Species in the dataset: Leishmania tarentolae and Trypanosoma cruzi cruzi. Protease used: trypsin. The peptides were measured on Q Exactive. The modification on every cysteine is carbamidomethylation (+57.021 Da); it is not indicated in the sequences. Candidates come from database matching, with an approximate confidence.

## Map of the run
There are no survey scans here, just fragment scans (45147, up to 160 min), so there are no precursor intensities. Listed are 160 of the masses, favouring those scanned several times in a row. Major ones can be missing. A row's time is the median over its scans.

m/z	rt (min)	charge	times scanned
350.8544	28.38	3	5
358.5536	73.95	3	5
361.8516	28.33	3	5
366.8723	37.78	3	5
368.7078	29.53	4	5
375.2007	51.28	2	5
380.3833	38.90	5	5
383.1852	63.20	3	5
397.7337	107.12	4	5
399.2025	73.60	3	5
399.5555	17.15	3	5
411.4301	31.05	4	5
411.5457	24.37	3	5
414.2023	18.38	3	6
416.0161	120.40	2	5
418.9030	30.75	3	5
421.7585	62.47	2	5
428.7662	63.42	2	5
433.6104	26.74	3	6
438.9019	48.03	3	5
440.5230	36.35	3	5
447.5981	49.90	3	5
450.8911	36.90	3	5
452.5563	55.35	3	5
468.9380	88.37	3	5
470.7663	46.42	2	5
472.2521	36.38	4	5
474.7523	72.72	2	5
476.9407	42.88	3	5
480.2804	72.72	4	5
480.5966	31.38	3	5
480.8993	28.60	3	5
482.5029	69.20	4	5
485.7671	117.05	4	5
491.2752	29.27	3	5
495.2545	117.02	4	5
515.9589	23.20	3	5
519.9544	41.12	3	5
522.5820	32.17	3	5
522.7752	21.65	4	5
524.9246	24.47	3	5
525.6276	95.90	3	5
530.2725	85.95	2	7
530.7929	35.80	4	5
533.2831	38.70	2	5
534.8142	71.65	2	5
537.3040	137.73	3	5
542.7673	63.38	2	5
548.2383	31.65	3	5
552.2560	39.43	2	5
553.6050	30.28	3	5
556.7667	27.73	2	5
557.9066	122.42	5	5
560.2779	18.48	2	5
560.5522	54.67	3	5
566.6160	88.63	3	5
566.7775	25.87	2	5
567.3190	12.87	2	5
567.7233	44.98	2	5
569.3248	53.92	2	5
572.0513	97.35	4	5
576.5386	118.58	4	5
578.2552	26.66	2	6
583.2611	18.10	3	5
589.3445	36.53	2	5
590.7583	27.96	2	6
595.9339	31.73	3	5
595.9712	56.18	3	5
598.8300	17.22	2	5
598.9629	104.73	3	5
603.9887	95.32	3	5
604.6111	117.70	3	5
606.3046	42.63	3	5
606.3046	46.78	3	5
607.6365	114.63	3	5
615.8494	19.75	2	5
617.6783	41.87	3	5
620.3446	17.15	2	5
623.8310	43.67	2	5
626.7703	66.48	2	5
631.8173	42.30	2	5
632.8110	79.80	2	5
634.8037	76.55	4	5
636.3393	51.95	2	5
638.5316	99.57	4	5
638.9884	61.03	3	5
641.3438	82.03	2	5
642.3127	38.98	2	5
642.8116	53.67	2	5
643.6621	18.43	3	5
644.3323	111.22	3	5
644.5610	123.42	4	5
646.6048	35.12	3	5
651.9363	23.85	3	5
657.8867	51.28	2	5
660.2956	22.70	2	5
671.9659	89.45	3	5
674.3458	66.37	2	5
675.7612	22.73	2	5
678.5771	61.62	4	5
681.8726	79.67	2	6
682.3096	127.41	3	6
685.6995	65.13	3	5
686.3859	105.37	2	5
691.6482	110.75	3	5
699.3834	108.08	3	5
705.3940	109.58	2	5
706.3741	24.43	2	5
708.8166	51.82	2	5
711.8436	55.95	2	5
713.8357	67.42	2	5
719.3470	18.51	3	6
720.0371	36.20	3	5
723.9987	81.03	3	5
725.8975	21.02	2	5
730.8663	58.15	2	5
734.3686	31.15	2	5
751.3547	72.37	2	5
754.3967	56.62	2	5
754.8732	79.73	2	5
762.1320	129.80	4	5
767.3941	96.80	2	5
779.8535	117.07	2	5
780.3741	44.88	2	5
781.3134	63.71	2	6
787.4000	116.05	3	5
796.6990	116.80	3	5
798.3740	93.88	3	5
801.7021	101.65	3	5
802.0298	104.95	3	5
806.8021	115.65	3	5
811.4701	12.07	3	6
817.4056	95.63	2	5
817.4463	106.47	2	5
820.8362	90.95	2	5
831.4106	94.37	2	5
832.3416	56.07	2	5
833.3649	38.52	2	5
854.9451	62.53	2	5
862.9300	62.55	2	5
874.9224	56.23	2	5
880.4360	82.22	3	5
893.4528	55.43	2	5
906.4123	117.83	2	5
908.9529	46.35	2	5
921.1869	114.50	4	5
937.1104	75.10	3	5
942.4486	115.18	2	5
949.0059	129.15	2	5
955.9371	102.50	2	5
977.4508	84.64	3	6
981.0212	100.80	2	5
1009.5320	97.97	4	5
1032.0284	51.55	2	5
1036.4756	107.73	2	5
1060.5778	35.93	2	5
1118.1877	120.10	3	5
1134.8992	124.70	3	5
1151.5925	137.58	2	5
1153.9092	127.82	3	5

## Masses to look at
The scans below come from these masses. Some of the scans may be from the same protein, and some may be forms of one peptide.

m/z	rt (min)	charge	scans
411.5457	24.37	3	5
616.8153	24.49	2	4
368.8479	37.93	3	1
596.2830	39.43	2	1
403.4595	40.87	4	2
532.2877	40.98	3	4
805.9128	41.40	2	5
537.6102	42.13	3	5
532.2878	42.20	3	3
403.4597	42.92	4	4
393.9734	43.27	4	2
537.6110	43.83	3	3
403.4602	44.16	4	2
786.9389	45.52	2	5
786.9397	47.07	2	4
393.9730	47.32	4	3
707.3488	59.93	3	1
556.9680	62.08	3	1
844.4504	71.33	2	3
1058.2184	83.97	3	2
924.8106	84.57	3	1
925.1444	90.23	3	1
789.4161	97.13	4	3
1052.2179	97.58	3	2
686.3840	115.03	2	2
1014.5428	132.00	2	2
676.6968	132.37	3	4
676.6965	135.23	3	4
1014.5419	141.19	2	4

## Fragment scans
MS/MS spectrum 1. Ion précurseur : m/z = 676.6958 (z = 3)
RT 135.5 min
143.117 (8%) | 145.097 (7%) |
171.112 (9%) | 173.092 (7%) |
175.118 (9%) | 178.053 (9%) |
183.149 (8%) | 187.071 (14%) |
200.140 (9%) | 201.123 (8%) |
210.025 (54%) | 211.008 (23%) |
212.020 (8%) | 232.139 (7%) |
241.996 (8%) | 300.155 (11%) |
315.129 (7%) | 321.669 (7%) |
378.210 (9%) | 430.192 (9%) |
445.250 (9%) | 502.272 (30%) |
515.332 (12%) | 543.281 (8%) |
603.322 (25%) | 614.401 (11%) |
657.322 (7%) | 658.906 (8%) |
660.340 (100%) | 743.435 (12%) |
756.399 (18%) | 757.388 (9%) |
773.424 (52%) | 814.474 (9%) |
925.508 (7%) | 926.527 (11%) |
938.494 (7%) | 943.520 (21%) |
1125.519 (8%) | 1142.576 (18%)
Likeliest peptide: TAQELNVSLEGIIGTGGGVGR (high)
Source protein: dihydrolipoyllysine-residue acetyltransferase (ECC02_005820, A0A7J6Y4U5, Trypanosoma cruzi)
Annotation: 175.118: y1; 232.139: y2; 445.250: y5; 502.272: y6; 603.322: y7; 660.340: y8; 773.424: y9; 943.520: y11; 173.092: b2; 430.192: b4; 543.281: b5; 657.322: b6; 756.399: b7; 1142.576: b11; 321.669: y8-H2O^2+; 378.210: y9-H2O^2+; 925.508: y11-H2O; 938.494: b9-H2O; 145.097: a2; 143.117: int(GI-CO); 171.112: int(GI); 187.071: int(EG); 201.123: int(SL); 300.155: int(LEG)

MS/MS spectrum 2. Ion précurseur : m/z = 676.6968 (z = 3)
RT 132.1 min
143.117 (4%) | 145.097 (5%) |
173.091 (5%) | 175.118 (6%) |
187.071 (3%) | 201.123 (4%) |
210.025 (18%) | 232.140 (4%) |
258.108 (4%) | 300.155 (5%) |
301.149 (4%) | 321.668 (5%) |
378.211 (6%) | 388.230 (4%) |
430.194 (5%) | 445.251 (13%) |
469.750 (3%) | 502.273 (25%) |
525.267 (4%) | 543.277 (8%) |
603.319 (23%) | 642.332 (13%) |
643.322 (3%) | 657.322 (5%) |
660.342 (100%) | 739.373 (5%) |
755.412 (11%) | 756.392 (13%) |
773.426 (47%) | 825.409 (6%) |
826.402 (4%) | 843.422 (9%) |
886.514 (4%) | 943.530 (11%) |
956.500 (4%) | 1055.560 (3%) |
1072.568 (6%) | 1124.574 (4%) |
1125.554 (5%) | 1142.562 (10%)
The same precursor as scan 1, but 3 min earlier. Shared peaks include that scan's y1, y2, y5, y6, y7, y8, y9 and y11.
Likeliest peptide: TAQELNVSLEGIIGTGGGVGR (high)
Source protein: dihydrolipoyllysine-residue acetyltransferase (ECC02_005820, A0A7J6Y4U5, Trypanosoma cruzi)
Annotation: 175.118: y1; 232.140: y2; 388.230: y4; 445.251: y5; 502.273: y6; 603.319: y7; 660.342: y8; 773.426: y9; 886.514: y10; 943.530: y11; 1072.568: y12; 173.091: b2; 301.149: b3; 430.194: b4; 543.277: b5; 657.322: b6; 756.392: b7; 843.422: b8; 956.500: b9; 1142.562: b11; 642.332: y8-H2O; 643.322: y8-NH3; 321.668: y8-H2O^2+; 755.412: y9-H2O; 378.211: y9-H2O^2+; 1055.560: y12-NH3; 525.267: b5-H2O; 825.409: b8-H2O; 826.402: b8-NH3; 1125.554: b11-NH3; 145.097: a2; 187.071: int(EG); 201.123: int(SL); 258.108: int(QE); 300.155: int(LEG)

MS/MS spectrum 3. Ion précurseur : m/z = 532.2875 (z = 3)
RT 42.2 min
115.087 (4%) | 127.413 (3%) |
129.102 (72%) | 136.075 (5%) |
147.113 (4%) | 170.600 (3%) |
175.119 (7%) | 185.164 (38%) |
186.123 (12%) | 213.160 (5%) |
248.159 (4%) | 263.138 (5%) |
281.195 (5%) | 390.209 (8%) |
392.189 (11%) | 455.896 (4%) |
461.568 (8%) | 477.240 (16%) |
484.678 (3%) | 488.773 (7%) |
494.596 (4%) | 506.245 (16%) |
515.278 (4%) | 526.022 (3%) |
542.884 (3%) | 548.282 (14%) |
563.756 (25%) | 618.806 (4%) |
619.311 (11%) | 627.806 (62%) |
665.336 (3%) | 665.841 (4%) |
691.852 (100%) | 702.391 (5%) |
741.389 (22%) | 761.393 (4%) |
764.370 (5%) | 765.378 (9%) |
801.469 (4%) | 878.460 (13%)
Likeliest peptide: IVKKDVEAAAASGSAR plus a sodium ion in place of a proton (+21.982 Da), site not determined (fairly high)
Source protein: dihydrolipoyllysine-residue acetyltransferase (ECC02_005820, A0A7J6Y4U5, Trypanosoma cruzi)
Annotation: 175.119: y1; 390.209: y4; 477.240: y5; 548.282: y6; 619.311: y7; 761.393: y9; 506.245: y11^2+; 563.756: y12^2+; 627.806: y13^2+; 691.852: y14^2+; 461.568: y14^3+; 741.389: y15^2+; 494.596: y15^3+; 213.160: b2; 488.773: b9^2+; 618.806: y13-H2O^2+; 185.164: a2

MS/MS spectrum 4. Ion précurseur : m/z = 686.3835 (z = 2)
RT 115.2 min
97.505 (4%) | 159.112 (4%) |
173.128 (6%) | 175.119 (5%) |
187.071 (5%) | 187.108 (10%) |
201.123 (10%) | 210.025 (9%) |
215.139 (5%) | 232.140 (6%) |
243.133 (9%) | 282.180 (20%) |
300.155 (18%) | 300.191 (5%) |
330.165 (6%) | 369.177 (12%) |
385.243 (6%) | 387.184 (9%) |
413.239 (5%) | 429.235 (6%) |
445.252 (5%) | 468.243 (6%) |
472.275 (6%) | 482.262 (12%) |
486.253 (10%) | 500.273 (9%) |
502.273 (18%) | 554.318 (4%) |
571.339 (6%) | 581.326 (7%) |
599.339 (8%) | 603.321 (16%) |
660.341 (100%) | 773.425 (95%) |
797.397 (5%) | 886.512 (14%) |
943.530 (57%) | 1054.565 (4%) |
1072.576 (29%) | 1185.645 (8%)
Compared with scan 1, this peptide measures about 656.31 Da lighter. Recurring here: that scan's y1, y2, y5, y6, y7, y8, y9 and y11. Moved by the same mass: that scan's b11 to 486.253 (b5 here).
Likeliest peptide: VSLEGIIGTGGGVGR (high)
Source protein: dihydrolipoyllysine-residue acetyltransferase (ECC02_005820, A0A7J6Y4U5, Trypanosoma cruzi)
Annotation: 175.119: y1; 232.140: y2; 445.252: y5; 502.273: y6; 603.321: y7; 660.341: y8; 773.425: y9; 886.512: y10; 943.530: y11; 472.275: y11^2+; 1072.576: y12; 1185.645: y13; 187.108: b2; 300.191: b3; 429.235: b4; 486.253: b5; 599.339: b6; 1054.565: y12-H2O; 282.180: b3-H2O; 468.243: b5-H2O; 581.326: b6-H2O; 159.112: a2; 173.128: int(SL-CO); 187.071: int(EG); 201.123: int(SL); 215.139: int(LE-CO); 243.133: int(LE); 300.155: int(LEG); 330.165: int(SLE); 385.243: int(IIGT); 387.184: int(SLEG); 413.239: int(LEGI)

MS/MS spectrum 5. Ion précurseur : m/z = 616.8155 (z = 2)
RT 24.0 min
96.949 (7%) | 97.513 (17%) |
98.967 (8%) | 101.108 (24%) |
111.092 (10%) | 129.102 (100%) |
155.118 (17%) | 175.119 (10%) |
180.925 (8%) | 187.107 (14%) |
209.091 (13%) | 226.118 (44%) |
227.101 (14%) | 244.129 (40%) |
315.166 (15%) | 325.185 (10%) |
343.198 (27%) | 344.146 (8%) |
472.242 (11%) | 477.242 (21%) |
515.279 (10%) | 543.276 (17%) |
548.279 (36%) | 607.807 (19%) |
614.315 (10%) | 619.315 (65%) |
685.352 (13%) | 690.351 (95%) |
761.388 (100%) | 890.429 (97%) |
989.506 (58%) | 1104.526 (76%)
Compared with scan 3, the neutral mass is about 362.22 Da lighter. Recurring here: scan 3's y1, y5, y6, y7 and y9.
Likeliest peptide: KDVEAAAASGSAR (high)
Source protein: dihydrolipoyllysine-residue acetyltransferase (ECC02_005820, A0A7J6Y4U5, Trypanosoma cruzi)
Annotation: 175.119: y1; 477.242: y5; 548.279: y6; 619.315: y7; 690.351: y8; 761.388: y9; 890.429: y10; 989.506: y11; 1104.526: y12; 244.129: b2; 343.198: b3; 472.242: b4; 543.276: b5; 614.315: b6; 685.352: b7; 226.118: b2-H2O; 227.101: b2-NH3; 325.185: b3-H2O; 101.108: a1; 515.279: a5; 607.807: precursor-H2O^2+; 344.146: int(DVE)

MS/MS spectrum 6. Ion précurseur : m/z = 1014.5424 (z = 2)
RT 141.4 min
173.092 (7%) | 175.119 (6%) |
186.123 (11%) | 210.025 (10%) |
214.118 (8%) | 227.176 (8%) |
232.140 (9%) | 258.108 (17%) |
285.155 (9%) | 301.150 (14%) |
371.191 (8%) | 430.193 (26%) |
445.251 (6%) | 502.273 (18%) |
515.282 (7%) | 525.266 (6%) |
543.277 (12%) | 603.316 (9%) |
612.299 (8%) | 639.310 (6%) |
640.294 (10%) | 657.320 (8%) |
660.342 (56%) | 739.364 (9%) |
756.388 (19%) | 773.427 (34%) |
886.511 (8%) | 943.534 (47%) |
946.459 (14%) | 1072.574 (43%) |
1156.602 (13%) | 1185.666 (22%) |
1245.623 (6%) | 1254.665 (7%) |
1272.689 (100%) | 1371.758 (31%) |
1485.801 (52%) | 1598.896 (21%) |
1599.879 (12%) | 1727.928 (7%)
The same neutral mass as scan 2, in a different charge state, but 9 min later. Recurring here: scan 2's y5, y6, y7, y8, y9, y10, y11 and y12.
Likeliest peptide: TAQELNVSLEGIIGTGGGVGR (high)
Source protein: dihydrolipoyllysine-residue acetyltransferase (ECC02_005820, A0A7J6Y4U5, Trypanosoma cruzi)
Annotation: 175.119: y1; 232.140: y2; 445.251: y5; 502.273: y6; 603.316: y7; 660.342: y8; 773.427: y9; 886.511: y10; 943.534: y11; 1072.574: y12; 1185.666: y13; 1272.689: y14; 1371.758: y15; 1485.801: y16; 1598.896: y17; 1727.928: y18; 173.092: b2; 301.150: b3; 430.193: b4; 543.277: b5; 657.320: b6; 756.388: b7; 525.266: b5-H2O; 639.310: b6-H2O; 640.294: b6-NH3; 739.364: b7-NH3; 515.282: a5; 186.123: int(NV-CO); 214.118: int(NV); 227.176: int(II); 258.108: int(QE); 371.191: int(QEL)

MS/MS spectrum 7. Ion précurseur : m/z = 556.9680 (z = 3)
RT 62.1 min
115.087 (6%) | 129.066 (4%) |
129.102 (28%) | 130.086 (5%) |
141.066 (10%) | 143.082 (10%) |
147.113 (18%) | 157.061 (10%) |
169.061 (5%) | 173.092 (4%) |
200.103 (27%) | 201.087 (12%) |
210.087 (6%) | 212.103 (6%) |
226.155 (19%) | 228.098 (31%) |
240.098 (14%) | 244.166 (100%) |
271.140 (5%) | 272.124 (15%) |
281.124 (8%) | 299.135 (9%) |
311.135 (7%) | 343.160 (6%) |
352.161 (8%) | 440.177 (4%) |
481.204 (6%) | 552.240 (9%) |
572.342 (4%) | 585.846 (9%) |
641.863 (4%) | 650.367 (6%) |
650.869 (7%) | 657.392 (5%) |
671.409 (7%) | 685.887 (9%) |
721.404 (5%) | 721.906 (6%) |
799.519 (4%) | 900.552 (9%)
Likeliest peptide: S(-h2o)SAAAEAAQTKVQSIPK (low); alternatively SS(-h2o)AAAEAAQTKVQSIPK (low)
Source protein: dihydrolipoyllysine-residue acetyltransferase (ECC02_005820, A0A7J6Y4U5, Trypanosoma cruzi)
Annotation, assuming the first: 147.113: y1; 244.166: y2; 572.342: y5; 671.409: y6; 900.552: y8; 585.846: y11^2+; 650.367: y12^2+; 685.887: y13^2+; 721.404: y14^2+; 157.061: b2; 228.098: b3; 299.135: b4; 129.102: y1-H2O; 130.086: y1-NH3; 226.155: y2-H2O; 210.087: b3-H2O; 281.124: b4-H2O; 352.161: b5-H2O; 481.204: b6-H2O; 552.240: b7-H2O; 129.066: a2; 200.103: a3; 271.140: a4; 115.087: int(AA-CO); 143.082: int(AA); 173.092: int(AE-CO); 201.087: int(AE); 272.124: int(AAE); 343.160: int(AAAE); 650.869: y12^2+ iso1; 721.906: y14^2+ iso1

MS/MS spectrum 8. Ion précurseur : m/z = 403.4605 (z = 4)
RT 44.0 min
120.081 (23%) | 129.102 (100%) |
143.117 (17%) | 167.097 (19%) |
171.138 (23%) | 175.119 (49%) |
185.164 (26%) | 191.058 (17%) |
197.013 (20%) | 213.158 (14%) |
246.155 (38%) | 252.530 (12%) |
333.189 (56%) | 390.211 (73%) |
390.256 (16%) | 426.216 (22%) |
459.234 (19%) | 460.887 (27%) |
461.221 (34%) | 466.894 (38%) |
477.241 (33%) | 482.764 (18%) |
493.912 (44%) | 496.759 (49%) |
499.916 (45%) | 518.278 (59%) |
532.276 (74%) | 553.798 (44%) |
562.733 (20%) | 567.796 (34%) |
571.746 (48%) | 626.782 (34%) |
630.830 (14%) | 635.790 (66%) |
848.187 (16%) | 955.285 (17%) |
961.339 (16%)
Relative to scan 3, this peptide measures about 15.97 Da heavier. The peaks in common include scan 3's b2, y1, y4 and y5. Shifted by that mass, divided by the ion's charge: that scan's b9^2+ to 496.759, y12^2+ to 571.746, y13^2+ to 635.790, y14^3+ to 466.894, y15^3+ to 499.916.
Likeliest peptide: IVKKDVEAAAASGSAR with a calcium ion in place of two protons (+37.947 Da); the site is not settled (fairly high)
Source protein: dihydrolipoyllysine-residue acetyltransferase (ECC02_005820, A0A7J6Y4U5, Trypanosoma cruzi)
Annotation: 175.119: y1; 246.155: y2; 333.189: y3; 167.097: y3^2+; 390.211: y4; 477.241: y5; 571.746: y12^2+; 635.790: y13^2+; 466.894: y14^3+; 499.916: y15^3+; 213.158: b2; 496.759: b9^2+; 532.276: b10^2+; 567.796: b11^2+; 459.234: y5-H2O; 562.733: y12-H2O^2+; 626.782: y13-H2O^2+; 185.164: a2

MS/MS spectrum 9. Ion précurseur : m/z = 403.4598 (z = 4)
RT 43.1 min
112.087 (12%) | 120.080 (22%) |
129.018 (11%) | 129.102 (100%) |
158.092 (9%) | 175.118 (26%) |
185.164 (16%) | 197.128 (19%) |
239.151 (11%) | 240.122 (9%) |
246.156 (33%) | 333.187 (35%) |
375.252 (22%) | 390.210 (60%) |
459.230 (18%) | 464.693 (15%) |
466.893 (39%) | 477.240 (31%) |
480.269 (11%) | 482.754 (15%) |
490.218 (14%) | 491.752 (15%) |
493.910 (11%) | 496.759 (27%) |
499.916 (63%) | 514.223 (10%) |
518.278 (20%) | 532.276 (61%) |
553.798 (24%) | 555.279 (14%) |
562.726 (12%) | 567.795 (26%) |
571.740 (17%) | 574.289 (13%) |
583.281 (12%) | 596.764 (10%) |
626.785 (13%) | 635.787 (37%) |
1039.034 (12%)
Same precursor as scan 8. A modification may sit on another residue here, which would move the fragments between the two sites. Recurring here: that scan's y2, y3, y4, y5, y12^2+, y13^2+, y14^3+ and y15^3+.
Likeliest peptide: IVKKDVEAAAASGSAR + a calcium ion in place of two protons (+37.947 Da) (site open) (fairly high)
Source protein: dihydrolipoyllysine-residue acetyltransferase (ECC02_005820, A0A7J6Y4U5, Trypanosoma cruzi)
Annotation: 175.118: y1; 246.156: y2; 333.187: y3; 390.210: y4; 477.240: y5; 464.693: y10^2+; 514.223: y11^2+; 571.740: y12^2+; 635.787: y13^2+; 466.893: y14^3+; 499.916: y15^3+; 496.759: b9^2+; 532.276: b10^2+; 567.795: b11^2+; 158.092: y1-NH3; 459.230: y5-H2O; 626.785: y13-H2O^2+; 185.164: a2; 112.087: imm. R-NH3

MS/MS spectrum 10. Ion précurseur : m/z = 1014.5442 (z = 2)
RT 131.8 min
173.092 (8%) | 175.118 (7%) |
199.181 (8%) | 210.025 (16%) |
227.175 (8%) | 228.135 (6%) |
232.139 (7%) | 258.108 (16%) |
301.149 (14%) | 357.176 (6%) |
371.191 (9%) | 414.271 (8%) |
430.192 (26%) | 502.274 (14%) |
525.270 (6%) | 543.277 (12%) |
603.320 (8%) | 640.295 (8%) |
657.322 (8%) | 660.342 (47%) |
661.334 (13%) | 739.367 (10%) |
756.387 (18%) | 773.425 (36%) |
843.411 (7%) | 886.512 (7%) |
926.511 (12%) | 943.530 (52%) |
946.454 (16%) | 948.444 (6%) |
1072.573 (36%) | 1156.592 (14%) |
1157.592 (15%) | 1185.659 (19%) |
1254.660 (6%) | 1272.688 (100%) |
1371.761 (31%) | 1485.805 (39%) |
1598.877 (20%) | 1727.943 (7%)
Same precursor as scan 6, but 10 min earlier. The peaks in common include that scan's y11, y12, y13, y14, y15, y16, y17 and y18.
Likeliest peptide: TAQELNVSLEGIIGTGGGVGR (high)
Source protein: dihydrolipoyllysine-residue acetyltransferase (ECC02_005820, A0A7J6Y4U5, Trypanosoma cruzi)
Annotation: 175.118: y1; 232.139: y2; 502.274: y6; 603.320: y7; 660.342: y8; 773.425: y9; 886.512: y10; 943.530: y11; 1072.573: y12; 1185.659: y13; 1272.688: y14; 1371.761: y15; 1485.805: y16; 1598.877: y17; 1727.943: y18; 173.092: b2; 301.149: b3; 430.192: b4; 543.277: b5; 657.322: b6; 756.387: b7; 843.411: b8; 926.511: y11-NH3; 1254.660: y14-H2O; 525.270: b5-H2O; 640.295: b6-NH3; 739.367: b7-NH3; 199.181: int(II-CO); 227.175: int(II); 228.135: int(LN); 258.108: int(QE); 357.176: int(ELN); 371.191: int(QEL)

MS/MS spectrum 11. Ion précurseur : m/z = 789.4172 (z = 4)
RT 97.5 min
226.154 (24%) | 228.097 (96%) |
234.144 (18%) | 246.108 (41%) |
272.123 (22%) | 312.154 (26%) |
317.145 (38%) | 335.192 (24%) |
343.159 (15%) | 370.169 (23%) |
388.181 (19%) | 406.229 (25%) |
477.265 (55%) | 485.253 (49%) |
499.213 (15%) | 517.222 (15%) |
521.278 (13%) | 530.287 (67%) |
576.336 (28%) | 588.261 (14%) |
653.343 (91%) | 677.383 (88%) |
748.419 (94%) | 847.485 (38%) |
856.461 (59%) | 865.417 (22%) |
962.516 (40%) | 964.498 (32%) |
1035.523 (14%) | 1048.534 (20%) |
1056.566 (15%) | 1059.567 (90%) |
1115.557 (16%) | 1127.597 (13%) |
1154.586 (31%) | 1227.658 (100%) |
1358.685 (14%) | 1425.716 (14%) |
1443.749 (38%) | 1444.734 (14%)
Likeliest peptide: SSAAAEAAQTKVQSIPKQMPAPDVATVAATSK (high)
Source protein: dihydrolipoyllysine-residue acetyltransferase (ECC02_005820, A0A7J6Y4U5, Trypanosoma cruzi)
Annotation: 234.144: y2; 335.192: y3; 406.229: y4; 477.265: y5; 576.336: y6; 677.383: y7; 748.419: y8; 847.485: y9; 962.516: y10; 1059.567: y11; 530.287: y11^2+; 1227.658: y13; 1358.685: y14; 856.461: y17^2+; 246.108: b3; 317.145: b4; 388.181: b5; 517.222: b6; 588.261: b7; 1115.557: b12; 1443.749: b15; 964.498: b19^2+; 1048.534: b21^2+; 1154.586: b23^2+; 521.278: y11-H2O^2+; 228.097: b3-H2O; 370.169: b5-H2O; 499.213: b6-H2O; 1425.716: b15-H2O; 226.154: int(PK); 272.123: int(AAE); 312.154: int(PDV); 343.159: int(AAAE); 485.253: int(PKQM); 653.343: int(PKQMPA)

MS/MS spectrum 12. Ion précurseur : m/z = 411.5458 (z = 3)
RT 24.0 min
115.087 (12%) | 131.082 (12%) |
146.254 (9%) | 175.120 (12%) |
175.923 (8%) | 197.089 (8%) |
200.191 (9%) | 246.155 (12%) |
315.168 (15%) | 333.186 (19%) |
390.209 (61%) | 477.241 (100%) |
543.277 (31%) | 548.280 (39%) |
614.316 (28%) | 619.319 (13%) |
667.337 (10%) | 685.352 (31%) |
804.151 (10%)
The same neutral mass as scan 5, in a different charge state and at about the same time. The peaks in common include that scan's b5, b6, b7, y1, y5, y6 and y7.
Likeliest peptide: KDVEAAAASGSAR (high)
Source protein: dihydrolipoyllysine-residue acetyltransferase (ECC02_005820, A0A7J6Y4U5, Trypanosoma cruzi)
Annotation: 175.120: y1; 246.155: y2; 333.186: y3; 390.209: y4; 477.241: y5; 548.280: y6; 619.319: y7; 543.277: b5; 614.316: b6; 685.352: b7; 667.337: b7-H2O

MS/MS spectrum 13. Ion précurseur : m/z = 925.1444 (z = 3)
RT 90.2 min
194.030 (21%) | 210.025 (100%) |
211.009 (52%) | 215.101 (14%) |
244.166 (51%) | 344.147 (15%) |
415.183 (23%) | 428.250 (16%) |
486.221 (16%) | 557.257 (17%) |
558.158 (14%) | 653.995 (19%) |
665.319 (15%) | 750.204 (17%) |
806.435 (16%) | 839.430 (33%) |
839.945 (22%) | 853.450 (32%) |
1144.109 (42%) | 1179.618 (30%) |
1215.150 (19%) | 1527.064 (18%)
Likeliest peptide: DVEAAAASGSARSSAAAEAAQTKVQSIPK isolated at M+1 (low)
Source protein: dihydrolipoyllysine-residue acetyltransferase (ECC02_005820, A0A7J6Y4U5, Trypanosoma cruzi), if the peptide is right
Annotation: 244.166: y2; 1144.109: y24^2+; 1179.618: y25^2+; 1215.150: y26^2+; 853.450: y27^3+; 215.101: b2; 344.147: b3; 415.183: b4; 486.221: b5; 557.257: b6; 428.250: int(VQSI)

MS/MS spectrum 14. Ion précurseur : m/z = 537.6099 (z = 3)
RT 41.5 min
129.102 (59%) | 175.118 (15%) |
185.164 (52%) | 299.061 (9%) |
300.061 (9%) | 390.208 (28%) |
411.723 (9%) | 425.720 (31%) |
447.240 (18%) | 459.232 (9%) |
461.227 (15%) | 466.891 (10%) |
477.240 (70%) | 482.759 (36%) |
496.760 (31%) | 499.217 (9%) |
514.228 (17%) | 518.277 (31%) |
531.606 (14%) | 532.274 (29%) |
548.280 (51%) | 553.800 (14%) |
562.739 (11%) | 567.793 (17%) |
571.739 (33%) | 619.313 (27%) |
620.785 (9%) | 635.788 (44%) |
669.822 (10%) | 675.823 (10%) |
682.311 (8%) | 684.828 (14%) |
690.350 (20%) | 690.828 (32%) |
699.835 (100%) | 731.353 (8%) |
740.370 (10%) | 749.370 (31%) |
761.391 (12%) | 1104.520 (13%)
Same neutral mass as scan 9, at another charge, but 2 min earlier. The peaks in common include that scan's b11^2+, y1, y4, y5, y11^2+, y12^2+, y13^2+ and y14^3+.
Likeliest peptide: IVKKDVEAAAASGSAR plus a calcium ion in place of two protons (+37.947 Da), site not determined (fairly high)
Source protein: dihydrolipoyllysine-residue acetyltransferase (ECC02_005820, A0A7J6Y4U5, Trypanosoma cruzi)
Annotation: 175.118: y1; 390.208: y4; 477.240: y5; 548.280: y6; 619.313: y7; 690.350: y8; 761.391: y9; 514.228: y11^2+; 571.739: y12^2+; 635.788: y13^2+; 699.835: y14^2+; 466.891: y14^3+; 749.370: y15^2+; 425.720: b7^2+; 496.760: b9^2+; 532.274: b10^2+; 567.793: b11^2+; 459.232: y5-H2O; 562.739: y12-H2O^2+; 690.828: y14-H2O^2+; 740.370: y15-H2O^2+; 185.164: a2; 531.606: precursor-H2O^3+

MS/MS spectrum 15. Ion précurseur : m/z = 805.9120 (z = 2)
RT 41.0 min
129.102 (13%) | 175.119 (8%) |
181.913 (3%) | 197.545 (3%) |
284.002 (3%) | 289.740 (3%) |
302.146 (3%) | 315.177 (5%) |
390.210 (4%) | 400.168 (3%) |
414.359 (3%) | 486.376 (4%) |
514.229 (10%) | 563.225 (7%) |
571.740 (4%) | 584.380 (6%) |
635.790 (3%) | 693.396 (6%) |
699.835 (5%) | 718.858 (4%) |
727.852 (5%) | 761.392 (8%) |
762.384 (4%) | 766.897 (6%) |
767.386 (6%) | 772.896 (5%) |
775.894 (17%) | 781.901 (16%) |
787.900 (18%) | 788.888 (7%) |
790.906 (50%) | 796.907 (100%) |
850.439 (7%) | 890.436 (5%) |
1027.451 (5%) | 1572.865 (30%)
Likeliest peptide: IVKKDVEAAAASGSAR with a calcium ion in place of two protons (+37.947 Da) (unlocalised) (low)
Source protein: dihydrolipoyllysine-residue acetyltransferase (ECC02_005820, A0A7J6Y4U5, Trypanosoma cruzi), if the peptide is right
Annotation: 175.119: y1; 390.210: y4; 761.392: y9; 1027.451: y11; 514.229: y11^2+; 571.740: y12^2+; 635.790: y13^2+; 699.835: y14^2+; 584.380: b5; 850.439: b7; 718.858: b15^2+; 315.177: y3-H2O; 563.225: y12-NH3^2+; 796.907: precursor-H2O^2+

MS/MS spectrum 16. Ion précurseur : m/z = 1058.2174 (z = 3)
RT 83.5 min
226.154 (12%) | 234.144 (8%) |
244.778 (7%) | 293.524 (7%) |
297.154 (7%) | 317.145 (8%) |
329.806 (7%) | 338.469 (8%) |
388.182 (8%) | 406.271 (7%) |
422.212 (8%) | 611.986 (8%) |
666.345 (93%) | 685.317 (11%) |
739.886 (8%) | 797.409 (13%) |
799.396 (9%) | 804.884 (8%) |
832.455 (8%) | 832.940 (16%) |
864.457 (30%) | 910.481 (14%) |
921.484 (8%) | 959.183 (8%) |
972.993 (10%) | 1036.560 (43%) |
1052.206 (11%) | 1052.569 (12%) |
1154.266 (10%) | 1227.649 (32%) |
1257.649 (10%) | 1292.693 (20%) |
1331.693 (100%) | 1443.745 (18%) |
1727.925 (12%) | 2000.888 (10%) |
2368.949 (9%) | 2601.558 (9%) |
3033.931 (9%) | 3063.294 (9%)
Likeliest peptide: SSAAAEAAQTKVQSIPKQM(ox)PAPDVATVAATSK isolated at M+2 (very low); alternatively SSAAAEAAQTKVQSIPKQ(deam)M(ox)PAPDVATVAATSK isolated at M+1 (very low); alternatively SSAAAEAAQ(deam)TKVQSIPKQM(ox)PAPDVATVAATSK isolated at M+1 (very low); alternatively SSAAAEAAQTKVQ(deam)SIPKQM(ox)PAPDVATVAATSK isolated at M+1 (very low)
Source protein: dihydrolipoyllysine-residue acetyltransferase (ECC02_005820, A0A7J6Y4U5, Trypanosoma cruzi), if the peptide is right
Annotation, assuming the first: 234.144: y2; 1227.649: y13; 1727.925: y17; 864.457: y17^2+; 317.145: b4; 388.182: b5; 1443.745: b15; 832.455: y17-CH4SO^2+

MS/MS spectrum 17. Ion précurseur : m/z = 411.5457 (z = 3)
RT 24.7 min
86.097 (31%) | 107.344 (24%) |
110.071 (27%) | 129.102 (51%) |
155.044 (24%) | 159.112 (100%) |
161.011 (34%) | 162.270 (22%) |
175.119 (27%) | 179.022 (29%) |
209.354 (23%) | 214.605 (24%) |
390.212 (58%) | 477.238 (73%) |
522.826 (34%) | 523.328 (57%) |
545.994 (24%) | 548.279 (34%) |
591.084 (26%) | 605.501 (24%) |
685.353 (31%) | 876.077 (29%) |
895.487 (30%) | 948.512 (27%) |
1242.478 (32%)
Same precursor as scan 12. The peaks in common include scan 12's b7, y1, y4, y5 and y6.
Likeliest peptide: KDVEAAAASGSAR (fairly high)
Source protein: dihydrolipoyllysine-residue acetyltransferase (ECC02_005820, A0A7J6Y4U5, Trypanosoma cruzi)
Annotation: 175.119: y1; 390.212: y4; 477.238: y5; 548.279: y6; 685.353: b7

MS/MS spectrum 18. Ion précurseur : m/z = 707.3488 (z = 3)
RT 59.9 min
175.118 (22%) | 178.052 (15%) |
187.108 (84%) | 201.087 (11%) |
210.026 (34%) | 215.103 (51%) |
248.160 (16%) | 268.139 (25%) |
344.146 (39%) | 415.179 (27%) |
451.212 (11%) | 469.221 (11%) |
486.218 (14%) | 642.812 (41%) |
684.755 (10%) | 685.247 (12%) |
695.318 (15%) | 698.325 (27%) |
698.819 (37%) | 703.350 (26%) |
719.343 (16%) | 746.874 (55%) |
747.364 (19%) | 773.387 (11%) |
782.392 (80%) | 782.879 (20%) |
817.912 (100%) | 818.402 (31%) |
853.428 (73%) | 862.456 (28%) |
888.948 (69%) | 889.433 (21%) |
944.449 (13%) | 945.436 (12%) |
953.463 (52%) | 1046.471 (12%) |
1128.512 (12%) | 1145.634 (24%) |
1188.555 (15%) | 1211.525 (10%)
Likeliest peptide: DVEAAAASGSARSSAAAEAAQTK (fairly high)
Source protein: dihydrolipoyllysine-residue acetyltransferase (ECC02_005820, A0A7J6Y4U5, Trypanosoma cruzi)
Annotation: 248.160: y2; 703.350: y15^2+; 746.874: y16^2+; 782.392: y17^2+; 817.912: y18^2+; 853.428: y19^2+; 888.948: y20^2+; 953.463: y21^2+; 215.103: b2; 344.146: b3; 415.179: b4; 486.218: b5; 773.387: y17-H2O^2+; 944.449: y21-H2O^2+; 187.108: a2; 201.087: int(EA)

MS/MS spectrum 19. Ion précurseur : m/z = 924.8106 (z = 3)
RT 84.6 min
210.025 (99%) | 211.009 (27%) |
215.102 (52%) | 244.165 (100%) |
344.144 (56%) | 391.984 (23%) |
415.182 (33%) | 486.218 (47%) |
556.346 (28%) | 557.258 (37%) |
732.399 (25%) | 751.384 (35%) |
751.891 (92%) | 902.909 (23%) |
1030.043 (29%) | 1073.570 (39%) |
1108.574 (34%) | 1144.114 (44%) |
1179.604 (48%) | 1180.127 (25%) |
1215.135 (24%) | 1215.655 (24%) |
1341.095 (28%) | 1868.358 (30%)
Against scan 18, this peptide measures about 652.39 Da heavier. The peaks in common include scan 18's b2, b3, b4 and b5. Shifted by that mass, divided by the ion's charge: that scan's y17^2+ to 1108.574 (y23^2+ here), y18^2+ to 1144.114 (y24^2+ here), y19^2+ to 1179.604 (y25^2+ here), y20^2+ to 1215.135 (y26^2+ here).
Likeliest peptide: DVEAAAASGSARSSAAAEAAQTKVQSIPK (low)
Source protein: dihydrolipoyllysine-residue acetyltransferase (ECC02_005820, A0A7J6Y4U5, Trypanosoma cruzi), if the peptide is right
Annotation: 244.165: y2; 1108.574: y23^2+; 1144.114: y24^2+; 1179.604: y25^2+; 1215.135: y26^2+; 215.102: b2; 344.144: b3; 415.182: b4; 486.218: b5; 557.258: b6

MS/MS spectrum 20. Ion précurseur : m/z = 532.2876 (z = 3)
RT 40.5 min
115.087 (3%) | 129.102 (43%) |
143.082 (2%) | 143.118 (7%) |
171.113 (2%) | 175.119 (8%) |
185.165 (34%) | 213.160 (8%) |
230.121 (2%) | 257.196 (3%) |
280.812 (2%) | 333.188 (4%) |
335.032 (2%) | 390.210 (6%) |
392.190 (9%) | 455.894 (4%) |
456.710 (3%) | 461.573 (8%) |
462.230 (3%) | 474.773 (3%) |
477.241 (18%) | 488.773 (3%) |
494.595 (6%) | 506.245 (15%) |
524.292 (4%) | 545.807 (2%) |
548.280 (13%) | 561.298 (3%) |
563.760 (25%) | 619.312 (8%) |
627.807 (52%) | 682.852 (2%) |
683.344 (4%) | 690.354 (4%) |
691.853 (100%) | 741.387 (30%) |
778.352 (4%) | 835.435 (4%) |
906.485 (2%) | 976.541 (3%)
Same precursor as scan 3, but 2 min earlier. Recurring here: that scan's y7, y11^2+, y12^2+, y13^2+, y14^2+, y14^3+, y15^2+ and y15^3+.
Likeliest peptide: IVKKDVEAAAASGSAR with a sodium ion in place of a proton (+21.982 Da); the site is not settled (fairly high)
Source protein: dihydrolipoyllysine-residue acetyltransferase (ECC02_005820, A0A7J6Y4U5, Trypanosoma cruzi)
Annotation: 175.119: y1; 333.188: y3; 390.210: y4; 477.241: y5; 548.280: y6; 619.312: y7; 690.354: y8; 456.710: y10^2+; 506.245: y11^2+; 563.760: y12^2+; 627.807: y13^2+; 691.853: y14^2+; 461.573: y14^3+; 741.387: y15^2+; 494.595: y15^3+; 213.160: b2; 976.541: b9; 488.773: b9^2+; 524.292: b10^2+; 230.121: y5-H2O^2+; 682.852: y14-H2O^2+; 683.344: y14-NH3^2+; 185.165: a2; 115.087: int(AA-CO); 143.082: int(AA); 257.196: int(KK)

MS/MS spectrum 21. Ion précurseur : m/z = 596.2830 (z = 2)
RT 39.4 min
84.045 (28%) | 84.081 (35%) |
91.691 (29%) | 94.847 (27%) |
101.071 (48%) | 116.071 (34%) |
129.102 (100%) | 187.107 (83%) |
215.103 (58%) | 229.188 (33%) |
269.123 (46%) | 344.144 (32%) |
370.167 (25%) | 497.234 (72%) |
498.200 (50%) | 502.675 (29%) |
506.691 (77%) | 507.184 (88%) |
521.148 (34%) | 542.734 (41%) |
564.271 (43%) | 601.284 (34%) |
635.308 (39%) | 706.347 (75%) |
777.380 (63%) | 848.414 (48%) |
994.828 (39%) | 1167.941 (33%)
Likeliest peptide: DVEAAAASGSARS (high)
Source protein: dihydrolipoyllysine-residue acetyltransferase (ECC02_005820, A0A7J6Y4U5, Trypanosoma cruzi)
Annotation: 564.271: y6; 635.308: y7; 706.347: y8; 777.380: y9; 848.414: y10; 215.103: b2; 344.144: b3; 187.107: a2; 84.045: imm. E-H2O

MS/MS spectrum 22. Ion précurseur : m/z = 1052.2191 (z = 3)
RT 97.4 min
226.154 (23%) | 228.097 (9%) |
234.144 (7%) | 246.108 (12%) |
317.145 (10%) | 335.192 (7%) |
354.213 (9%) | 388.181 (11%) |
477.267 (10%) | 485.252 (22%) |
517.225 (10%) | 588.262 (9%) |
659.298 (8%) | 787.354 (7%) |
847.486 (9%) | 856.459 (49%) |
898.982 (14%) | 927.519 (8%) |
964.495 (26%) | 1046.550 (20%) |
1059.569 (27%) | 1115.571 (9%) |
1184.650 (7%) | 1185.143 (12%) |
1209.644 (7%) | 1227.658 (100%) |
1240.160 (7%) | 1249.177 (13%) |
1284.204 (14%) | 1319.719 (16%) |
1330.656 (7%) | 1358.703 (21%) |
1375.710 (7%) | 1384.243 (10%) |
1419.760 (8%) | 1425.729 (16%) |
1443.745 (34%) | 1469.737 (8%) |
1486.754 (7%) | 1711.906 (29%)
Same neutral mass as scan 11, at another charge and at about the same time. Shared peaks include scan 11's y2, y3, y5, y9, y11, y13, y14 and y17^2+.
Likeliest peptide: SSAAAEAAQTKVQSIPKQMPAPDVATVAATSK (high)
Source protein: dihydrolipoyllysine-residue acetyltransferase (ECC02_005820, A0A7J6Y4U5, Trypanosoma cruzi)
Annotation: 234.144: y2; 335.192: y3; 477.267: y5; 847.486: y9; 1059.569: y11; 1227.658: y13; 1358.703: y14; 1486.754: y15; 1711.906: y17; 856.459: y17^2+; 1184.650: y23^2+; 1284.204: y25^2+; 1319.719: y26^2+; 1384.243: y27^2+; 1419.760: y28^2+; 246.108: b3; 317.145: b4; 388.181: b5; 517.225: b6; 588.262: b7; 659.298: b8; 787.354: b9; 1115.571: b12; 1330.656: b14; 1443.745: b15; 898.982: b18^2+; 964.495: b19^2+; 1209.644: y13-H2O; 1469.737: y15-NH3; 1240.160: y24-NH3^2+; 1375.710: y27-NH3^2+; 228.097: b3-H2O; 1425.729: b15-H2O; 1046.550: precursor-NH3^3+; 226.154: int(PK); 354.213: int(PKQ); 485.252: int(PKQM); 1185.143: y23^2+ iso1

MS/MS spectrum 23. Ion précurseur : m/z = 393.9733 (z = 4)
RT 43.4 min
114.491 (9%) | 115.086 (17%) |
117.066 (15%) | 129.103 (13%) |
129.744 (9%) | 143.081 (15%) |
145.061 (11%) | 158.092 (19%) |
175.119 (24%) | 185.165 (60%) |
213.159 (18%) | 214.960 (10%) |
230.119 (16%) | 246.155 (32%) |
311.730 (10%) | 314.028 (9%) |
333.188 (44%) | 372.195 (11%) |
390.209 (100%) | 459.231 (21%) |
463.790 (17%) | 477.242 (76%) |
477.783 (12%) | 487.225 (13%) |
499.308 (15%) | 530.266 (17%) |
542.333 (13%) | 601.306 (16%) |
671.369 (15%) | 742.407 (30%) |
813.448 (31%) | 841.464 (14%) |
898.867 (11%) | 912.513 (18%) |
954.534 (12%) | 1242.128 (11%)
Against scan 3, the neutral mass is about 21.98 Da lighter. Shared peaks include that scan's b2, y1, y4 and y5. Moved by the same mass, divided by the ion's charge: scan 3's b9^2+ to 477.783.
Likeliest peptide: IVKKDVEAAAASGSAR (fairly high)
Source protein: dihydrolipoyllysine-residue acetyltransferase (ECC02_005820, A0A7J6Y4U5, Trypanosoma cruzi)
Annotation: 175.119: y1; 246.155: y2; 333.188: y3; 390.209: y4; 477.242: y5; 213.159: b2; 477.783: b9^2+; 158.092: y1-NH3; 372.195: y4-H2O; 459.231: y5-H2O; 230.119: y5-H2O^2+; 530.266: y6-H2O; 601.306: y7-H2O; 185.165: a2; 115.086: int(AA-CO); 117.066: int(SG-CO); 143.081: int(AA); 145.061: int(SG)

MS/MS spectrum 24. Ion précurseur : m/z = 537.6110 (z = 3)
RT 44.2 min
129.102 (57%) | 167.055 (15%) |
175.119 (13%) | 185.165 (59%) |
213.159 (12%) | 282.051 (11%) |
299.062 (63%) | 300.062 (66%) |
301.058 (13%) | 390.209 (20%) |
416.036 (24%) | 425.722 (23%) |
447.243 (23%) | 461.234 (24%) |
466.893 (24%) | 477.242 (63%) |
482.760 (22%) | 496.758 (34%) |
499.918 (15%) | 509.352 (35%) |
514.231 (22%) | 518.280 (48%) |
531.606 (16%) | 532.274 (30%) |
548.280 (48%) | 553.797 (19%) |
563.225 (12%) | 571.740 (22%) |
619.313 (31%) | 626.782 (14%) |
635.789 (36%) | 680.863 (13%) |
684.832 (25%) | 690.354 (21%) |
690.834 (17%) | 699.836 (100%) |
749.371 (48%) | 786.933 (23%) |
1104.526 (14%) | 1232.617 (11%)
The same neutral mass as scan 9, at another charge. The peaks in common include that scan's y1, y4, y5, y11^2+, y12^2+, y13^2+, y14^3+ and y15^3+.
Likeliest peptide: IVKKDVEAAAASGSAR plus a calcium ion in place of two protons (+37.947 Da), site not determined (fairly high)
Source protein: dihydrolipoyllysine-residue acetyltransferase (ECC02_005820, A0A7J6Y4U5, Trypanosoma cruzi)
Annotation: 175.119: y1; 390.209: y4; 477.242: y5; 548.280: y6; 619.313: y7; 690.354: y8; 514.231: y11^2+; 571.740: y12^2+; 635.789: y13^2+; 699.836: y14^2+; 466.893: y14^3+; 749.371: y15^2+; 499.918: y15^3+; 213.159: b2; 425.722: b7^2+; 461.234: b8^2+; 496.758: b9^2+; 532.274: b10^2+; 563.225: y12-NH3^2+; 626.782: y13-H2O^2+; 690.834: y14-H2O^2+; 185.165: a2; 531.606: precursor-H2O^3+

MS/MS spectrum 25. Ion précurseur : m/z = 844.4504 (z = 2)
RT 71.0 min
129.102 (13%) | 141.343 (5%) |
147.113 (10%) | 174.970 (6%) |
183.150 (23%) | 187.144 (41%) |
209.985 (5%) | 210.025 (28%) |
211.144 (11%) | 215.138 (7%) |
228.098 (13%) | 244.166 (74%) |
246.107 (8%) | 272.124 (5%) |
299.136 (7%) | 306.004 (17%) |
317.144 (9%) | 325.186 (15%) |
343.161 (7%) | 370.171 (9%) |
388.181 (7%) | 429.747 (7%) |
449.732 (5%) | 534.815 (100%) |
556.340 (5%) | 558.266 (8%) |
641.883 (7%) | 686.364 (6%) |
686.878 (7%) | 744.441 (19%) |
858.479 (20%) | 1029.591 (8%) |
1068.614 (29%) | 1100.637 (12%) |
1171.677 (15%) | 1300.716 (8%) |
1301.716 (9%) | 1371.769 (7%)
Likeliest peptide: SSAAAEAAQ(deam)TKVQSIPK (low); alternatively SSAAAEAAQTKVQ(deam)SIPK (low)
Source protein: dihydrolipoyllysine-residue acetyltransferase (ECC02_005820, A0A7J6Y4U5, Trypanosoma cruzi)
Annotation, assuming the first: 147.113: y1; 244.166: y2; 1029.591: y9; 1100.637: y10; 1171.677: y11; 1300.716: y12; 1371.769: y13; 686.364: y13^2+; 246.107: b3; 317.144: b4; 388.181: b5; 129.102: y1-H2O; 228.098: b3-H2O; 299.136: b4-H2O; 370.171: b5-H2O; 272.124: int(AAE); 343.161: int(AAAE); 1301.716: y12 iso1

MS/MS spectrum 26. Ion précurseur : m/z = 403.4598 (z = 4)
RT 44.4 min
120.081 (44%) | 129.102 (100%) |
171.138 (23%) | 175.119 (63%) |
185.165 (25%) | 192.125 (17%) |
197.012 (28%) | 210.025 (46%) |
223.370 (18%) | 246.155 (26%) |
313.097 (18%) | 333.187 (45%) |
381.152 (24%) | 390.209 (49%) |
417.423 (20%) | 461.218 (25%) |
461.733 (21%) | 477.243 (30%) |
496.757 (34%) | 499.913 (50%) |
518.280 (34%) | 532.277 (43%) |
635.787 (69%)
Same precursor as scan 9. A modification may sit on another residue here, which would move the fragments between the two sites. The peaks in common include that scan's b10^2+, y1, y2, y3, y4, y5, y13^2+ and y15^3+.
Likeliest peptide: IVKKDVEAAAASGSAR and a calcium ion in place of two protons (+37.947 Da), position not fixed by the fragments (fairly high)
Source protein: dihydrolipoyllysine-residue acetyltransferase (ECC02_005820, A0A7J6Y4U5, Trypanosoma cruzi)
Annotation: 175.119: y1; 246.155: y2; 333.187: y3; 390.209: y4; 477.243: y5; 635.787: y13^2+; 499.913: y15^3+; 496.757: b9^2+; 532.277: b10^2+; 185.165: a2

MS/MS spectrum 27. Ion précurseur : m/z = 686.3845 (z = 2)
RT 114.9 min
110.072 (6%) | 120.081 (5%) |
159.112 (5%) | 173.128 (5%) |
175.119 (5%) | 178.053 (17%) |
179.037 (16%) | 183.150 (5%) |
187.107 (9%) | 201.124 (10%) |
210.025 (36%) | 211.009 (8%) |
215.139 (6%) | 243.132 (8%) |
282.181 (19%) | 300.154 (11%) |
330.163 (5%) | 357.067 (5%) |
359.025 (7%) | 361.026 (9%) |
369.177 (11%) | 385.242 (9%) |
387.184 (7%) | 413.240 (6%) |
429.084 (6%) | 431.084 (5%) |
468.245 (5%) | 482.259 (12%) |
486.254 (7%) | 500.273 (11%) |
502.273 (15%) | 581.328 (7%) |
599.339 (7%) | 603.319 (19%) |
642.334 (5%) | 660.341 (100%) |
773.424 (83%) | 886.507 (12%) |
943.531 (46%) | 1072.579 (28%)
The same precursor as scan 4 and at about the same time. The peaks in common include that scan's y1, y6, y7, y8, y9, y10, y11 and y12.
Likeliest peptide: VSLEGIIGTGGGVGR (high)
Source protein: dihydrolipoyllysine-residue acetyltransferase (ECC02_005820, A0A7J6Y4U5, Trypanosoma cruzi)
Annotation: 175.119: y1; 502.273: y6; 603.319: y7; 660.341: y8; 773.424: y9; 886.507: y10; 943.531: y11; 1072.579: y12; 187.107: b2; 486.254: b5; 599.339: b6; 642.334: y8-H2O; 282.181: b3-H2O; 468.245: b5-H2O; 581.328: b6-H2O; 159.112: a2; 173.128: int(SL-CO); 201.124: int(SL); 215.139: int(LE-CO); 243.132: int(LE); 300.154: int(LEG); 330.163: int(SLE); 385.242: int(IIGT); 387.184: int(SLEG); 413.240: int(LEGI)

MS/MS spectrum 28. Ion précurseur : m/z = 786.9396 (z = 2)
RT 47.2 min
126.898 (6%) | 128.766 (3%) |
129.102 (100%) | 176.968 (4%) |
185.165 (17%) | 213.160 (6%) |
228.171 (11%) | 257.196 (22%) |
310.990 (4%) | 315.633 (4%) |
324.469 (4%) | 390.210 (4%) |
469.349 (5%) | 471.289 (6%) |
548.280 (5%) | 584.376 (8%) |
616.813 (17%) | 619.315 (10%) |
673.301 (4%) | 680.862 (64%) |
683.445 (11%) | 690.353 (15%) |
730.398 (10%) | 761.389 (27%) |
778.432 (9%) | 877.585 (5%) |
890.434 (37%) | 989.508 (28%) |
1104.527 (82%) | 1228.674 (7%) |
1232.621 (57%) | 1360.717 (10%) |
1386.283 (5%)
Compared with scan 3, the neutral mass is about 21.98 Da lighter. The peaks in common include scan 3's b2, y4, y6, y7 and y9. Shifted by that mass, divided by the ion's charge: scan 3's y13^2+ to 616.813, y14^2+ to 680.862, y15^2+ to 730.398.
Likeliest peptide: IVKKDVEAAAASGSAR (high)
Source protein: dihydrolipoyllysine-residue acetyltransferase (ECC02_005820, A0A7J6Y4U5, Trypanosoma cruzi)
Annotation: 390.210: y4; 548.280: y6; 619.315: y7; 690.353: y8; 761.389: y9; 890.434: y10; 989.508: y11; 1104.527: y12; 1232.621: y13; 616.813: y13^2+; 1360.717: y14; 680.862: y14^2+; 730.398: y15^2+; 213.160: b2; 469.349: b4; 584.376: b5; 683.445: b6; 185.165: a2; 778.432: precursor-NH3^2+; 228.171: int(VK); 257.196: int(KK); 471.289: int(VKKD)

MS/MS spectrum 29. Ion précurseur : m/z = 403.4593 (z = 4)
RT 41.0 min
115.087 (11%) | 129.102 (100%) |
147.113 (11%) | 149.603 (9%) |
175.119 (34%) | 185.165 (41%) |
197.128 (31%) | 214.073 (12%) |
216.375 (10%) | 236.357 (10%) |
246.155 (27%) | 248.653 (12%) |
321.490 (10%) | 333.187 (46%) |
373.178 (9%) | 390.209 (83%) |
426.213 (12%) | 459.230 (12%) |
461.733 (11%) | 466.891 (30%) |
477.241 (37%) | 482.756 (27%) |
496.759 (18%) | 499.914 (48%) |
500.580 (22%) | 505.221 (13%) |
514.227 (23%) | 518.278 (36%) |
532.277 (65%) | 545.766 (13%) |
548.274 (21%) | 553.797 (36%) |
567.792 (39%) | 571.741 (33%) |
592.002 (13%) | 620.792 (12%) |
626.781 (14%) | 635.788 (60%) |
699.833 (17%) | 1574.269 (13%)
Same neutral mass as scan 14, in a different charge state and at about the same time. Recurring here: that scan's y4, y5, y6, y11^2+, y12^2+, y13^2+, y14^2+ and y14^3+.
Likeliest peptide: IVKKDVEAAAASGSAR and a calcium ion in place of two protons (+37.947 Da), position not fixed by the fragments (fairly high)
Source protein: dihydrolipoyllysine-residue acetyltransferase (ECC02_005820, A0A7J6Y4U5, Trypanosoma cruzi)
Annotation: 175.119: y1; 246.155: y2; 333.187: y3; 390.209: y4; 477.241: y5; 548.274: y6; 514.227: y11^2+; 571.741: y12^2+; 635.788: y13^2+; 699.833: y14^2+; 466.891: y14^3+; 499.914: y15^3+; 496.759: b9^2+; 532.277: b10^2+; 567.792: b11^2+; 373.178: y4-NH3; 459.230: y5-H2O; 505.221: y11-H2O^2+; 626.781: y13-H2O^2+; 185.165: a2

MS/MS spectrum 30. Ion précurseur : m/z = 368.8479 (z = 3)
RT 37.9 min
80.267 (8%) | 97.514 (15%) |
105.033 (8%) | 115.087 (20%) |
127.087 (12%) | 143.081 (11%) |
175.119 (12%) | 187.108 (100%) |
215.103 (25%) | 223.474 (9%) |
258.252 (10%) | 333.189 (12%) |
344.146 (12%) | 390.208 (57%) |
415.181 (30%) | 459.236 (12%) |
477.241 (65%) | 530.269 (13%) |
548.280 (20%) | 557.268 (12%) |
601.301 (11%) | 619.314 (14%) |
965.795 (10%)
Compared with scan 21, this peptide measures about 87.03 Da lighter. Shared peaks include that scan's b2 and b3. Moved by the same mass: that scan's y6 to 477.241 (y5 here), y7 to 548.280 (y6 here), y8 to 619.314 (y7 here).
Likeliest peptide: DVEAAAASGSAR (high)
Source protein: dihydrolipoyllysine-residue acetyltransferase (ECC02_005820, A0A7J6Y4U5, Trypanosoma cruzi)
Annotation: 175.119: y1; 333.189: y3; 390.208: y4; 477.241: y5; 548.280: y6; 619.314: y7; 215.103: b2; 344.146: b3; 415.181: b4; 459.236: y5-H2O; 530.269: y6-H2O; 601.301: y7-H2O; 187.108: a2; 115.087: int(AA-CO); 143.081: int(AA)

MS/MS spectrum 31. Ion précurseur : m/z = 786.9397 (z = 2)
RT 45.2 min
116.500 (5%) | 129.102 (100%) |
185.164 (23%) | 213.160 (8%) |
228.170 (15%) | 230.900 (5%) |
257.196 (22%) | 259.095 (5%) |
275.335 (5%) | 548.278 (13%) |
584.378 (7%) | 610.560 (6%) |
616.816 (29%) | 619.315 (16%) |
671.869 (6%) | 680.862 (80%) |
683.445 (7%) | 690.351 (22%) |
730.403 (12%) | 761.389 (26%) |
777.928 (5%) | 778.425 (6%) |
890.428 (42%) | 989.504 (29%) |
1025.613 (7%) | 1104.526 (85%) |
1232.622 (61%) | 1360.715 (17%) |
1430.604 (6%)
Same precursor as scan 28, but 2 min earlier. Shared peaks include scan 28's y10, y11, y12, y13, y13^2+, y14, y14^2+ and y15^2+.
Likeliest peptide: IVKKDVEAAAASGSAR (high)
Source protein: dihydrolipoyllysine-residue acetyltransferase (ECC02_005820, A0A7J6Y4U5, Trypanosoma cruzi)
Annotation: 548.278: y6; 619.315: y7; 690.351: y8; 761.389: y9; 890.428: y10; 989.504: y11; 1104.526: y12; 1232.622: y13; 616.816: y13^2+; 1360.715: y14; 680.862: y14^2+; 730.403: y15^2+; 213.160: b2; 584.378: b5; 683.445: b6; 185.164: a2; 777.928: precursor-H2O^2+; 778.425: precursor-NH3^2+; 228.170: int(VK); 257.196: int(KK)

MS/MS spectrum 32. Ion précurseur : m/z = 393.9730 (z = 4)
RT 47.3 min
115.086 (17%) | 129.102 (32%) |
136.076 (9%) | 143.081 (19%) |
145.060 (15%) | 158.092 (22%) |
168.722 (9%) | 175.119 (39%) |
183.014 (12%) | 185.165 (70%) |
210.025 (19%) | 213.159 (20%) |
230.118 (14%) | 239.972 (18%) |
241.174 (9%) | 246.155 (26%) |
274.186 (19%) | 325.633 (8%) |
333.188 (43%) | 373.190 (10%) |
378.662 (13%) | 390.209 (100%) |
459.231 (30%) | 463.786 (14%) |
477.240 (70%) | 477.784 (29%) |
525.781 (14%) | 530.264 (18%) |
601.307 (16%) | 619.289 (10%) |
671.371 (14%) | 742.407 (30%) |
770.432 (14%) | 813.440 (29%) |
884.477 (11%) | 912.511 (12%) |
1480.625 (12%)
The same precursor as scan 23, but 4 min later. The peaks in common include that scan's b2, b9^2+, y1, y2, y3, y4 and y5.
Likeliest peptide: IVKKDVEAAAASGSAR (fairly high)
Source protein: dihydrolipoyllysine-residue acetyltransferase (ECC02_005820, A0A7J6Y4U5, Trypanosoma cruzi)
Annotation: 175.119: y1; 246.155: y2; 333.188: y3; 390.209: y4; 477.240: y5; 213.159: b2; 477.784: b9^2+; 158.092: y1-NH3; 459.231: y5-H2O; 230.118: y5-H2O^2+; 530.264: y6-H2O; 601.307: y7-H2O; 185.165: a2; 115.086: int(AA-CO); 143.081: int(AA); 145.060: int(SG)

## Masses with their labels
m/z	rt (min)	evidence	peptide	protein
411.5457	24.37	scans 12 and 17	KDVEAAAASGSAR	dihydrolipoyllysine-residue acetyltransferase (A0A7J6Y4U5)
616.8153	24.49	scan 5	KDVEAAAASGSAR	dihydrolipoyllysine-residue acetyltransferase (A0A7J6Y4U5)
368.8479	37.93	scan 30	DVEAAAASGSAR	dihydrolipoyllysine-residue acetyltransferase (A0A7J6Y4U5)
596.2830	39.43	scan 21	DVEAAAASGSARS	dihydrolipoyllysine-residue acetyltransferase (A0A7J6Y4U5)
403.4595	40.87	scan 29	IVKKDVEAAAASGSAR + a calcium ion in place of two protons (+37.947 Da) (site open)	dihydrolipoyllysine-residue acetyltransferase (A0A7J6Y4U5)
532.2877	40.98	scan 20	IVKKDVEAAAASGSAR plus a sodium ion in place of a proton (+21.982 Da), site not determined	dihydrolipoyllysine-residue acetyltransferase (A0A7J6Y4U5)
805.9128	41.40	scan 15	IVKKDVEAAAASGSAR with a calcium ion in place of two protons (+37.947 Da) (unlocalised) (only a guess)	dihydrolipoyllysine-residue acetyltransferase (A0A7J6Y4U5), if the peptide is right
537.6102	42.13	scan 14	IVKKDVEAAAASGSAR and a calcium ion in place of two protons (+37.947 Da), position not fixed by the fragments	dihydrolipoyllysine-residue acetyltransferase (A0A7J6Y4U5)
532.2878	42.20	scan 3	IVKKDVEAAAASGSAR and a sodium ion in place of a proton (+21.982 Da), position not fixed by the fragments	dihydrolipoyllysine-residue acetyltransferase (A0A7J6Y4U5)
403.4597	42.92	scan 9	IVKKDVEAAAASGSAR with a calcium ion in place of two protons (+37.947 Da) (unlocalised)	dihydrolipoyllysine-residue acetyltransferase (A0A7J6Y4U5)
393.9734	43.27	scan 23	IVKKDVEAAAASGSAR	dihydrolipoyllysine-residue acetyltransferase (A0A7J6Y4U5)
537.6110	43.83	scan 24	IVKKDVEAAAASGSAR + a calcium ion in place of two protons (+37.947 Da) (site open)	dihydrolipoyllysine-residue acetyltransferase (A0A7J6Y4U5)
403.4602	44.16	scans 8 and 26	IVKKDVEAAAASGSAR + a calcium ion in place of two protons (+37.947 Da) (site open)	dihydrolipoyllysine-residue acetyltransferase (A0A7J6Y4U5)
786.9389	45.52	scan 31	IVKKDVEAAAASGSAR	dihydrolipoyllysine-residue acetyltransferase (A0A7J6Y4U5)
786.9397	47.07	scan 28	IVKKDVEAAAASGSAR	dihydrolipoyllysine-residue acetyltransferase (A0A7J6Y4U5)
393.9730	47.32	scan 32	IVKKDVEAAAASGSAR	dihydrolipoyllysine-residue acetyltransferase (A0A7J6Y4U5)
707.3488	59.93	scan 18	DVEAAAASGSARSSAAAEAAQTK	dihydrolipoyllysine-residue acetyltransferase (A0A7J6Y4U5)
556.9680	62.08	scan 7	S(-h2o)SAAAEAAQTKVQSIPK (site uncertain)	dihydrolipoyllysine-residue acetyltransferase (A0A7J6Y4U5)
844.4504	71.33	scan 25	SSAAAEAAQ(deam)TKVQSIPK (site uncertain)	dihydrolipoyllysine-residue acetyltransferase (A0A7J6Y4U5)
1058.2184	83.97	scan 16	SSAAAEAAQTKVQSIPKQM(ox)PAPDVATVAATSK isolated at M+2 (only a guess)	dihydrolipoyllysine-residue acetyltransferase (A0A7J6Y4U5), if the peptide is right
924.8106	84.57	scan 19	DVEAAAASGSARSSAAAEAAQTKVQSIPK (uncertain)	dihydrolipoyllysine-residue acetyltransferase (A0A7J6Y4U5), if the peptide is right
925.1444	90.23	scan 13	DVEAAAASGSARSSAAAEAAQTKVQSIPK isolated at M+1 (uncertain)	dihydrolipoyllysine-residue acetyltransferase (A0A7J6Y4U5), if the peptide is right
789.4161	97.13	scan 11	SSAAAEAAQTKVQSIPKQMPAPDVATVAATSK	dihydrolipoyllysine-residue acetyltransferase (A0A7J6Y4U5)
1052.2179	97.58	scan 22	SSAAAEAAQTKVQSIPKQMPAPDVATVAATSK	dihydrolipoyllysine-residue acetyltransferase (A0A7J6Y4U5)
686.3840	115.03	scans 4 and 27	VSLEGIIGTGGGVGR	dihydrolipoyllysine-residue acetyltransferase (A0A7J6Y4U5)
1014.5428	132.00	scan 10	TAQELNVSLEGIIGTGGGVGR	dihydrolipoyllysine-residue acetyltransferase (A0A7J6Y4U5)
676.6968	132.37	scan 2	TAQELNVSLEGIIGTGGGVGR	dihydrolipoyllysine-residue acetyltransferase (A0A7J6Y4U5)
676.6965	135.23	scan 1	TAQELNVSLEGIIGTGGGVGR	dihydrolipoyllysine-residue acetyltransferase (A0A7J6Y4U5)
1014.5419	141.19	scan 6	TAQELNVSLEGIIGTGGGVGR	dihydrolipoyllysine-residue acetyltransferase (A0A7J6Y4U5)

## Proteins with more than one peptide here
- Scans 1, 2, 3, 4, 5, 6, 7, 8, 9, 10, 11, 12, 14, 17, 18, 20, 21, 22, 23, 24, 25, 26, 27, 28, 29, 30, 31 and 32: 9 peptides of dihydrolipoyllysine-residue acetyltransferase (ECC02_005820, A0A7J6Y4U5, Trypanosoma cruzi). These scans cover residues 160-228 of its 471 residues. Scans 13, 15, 16 and 19 may belong here too.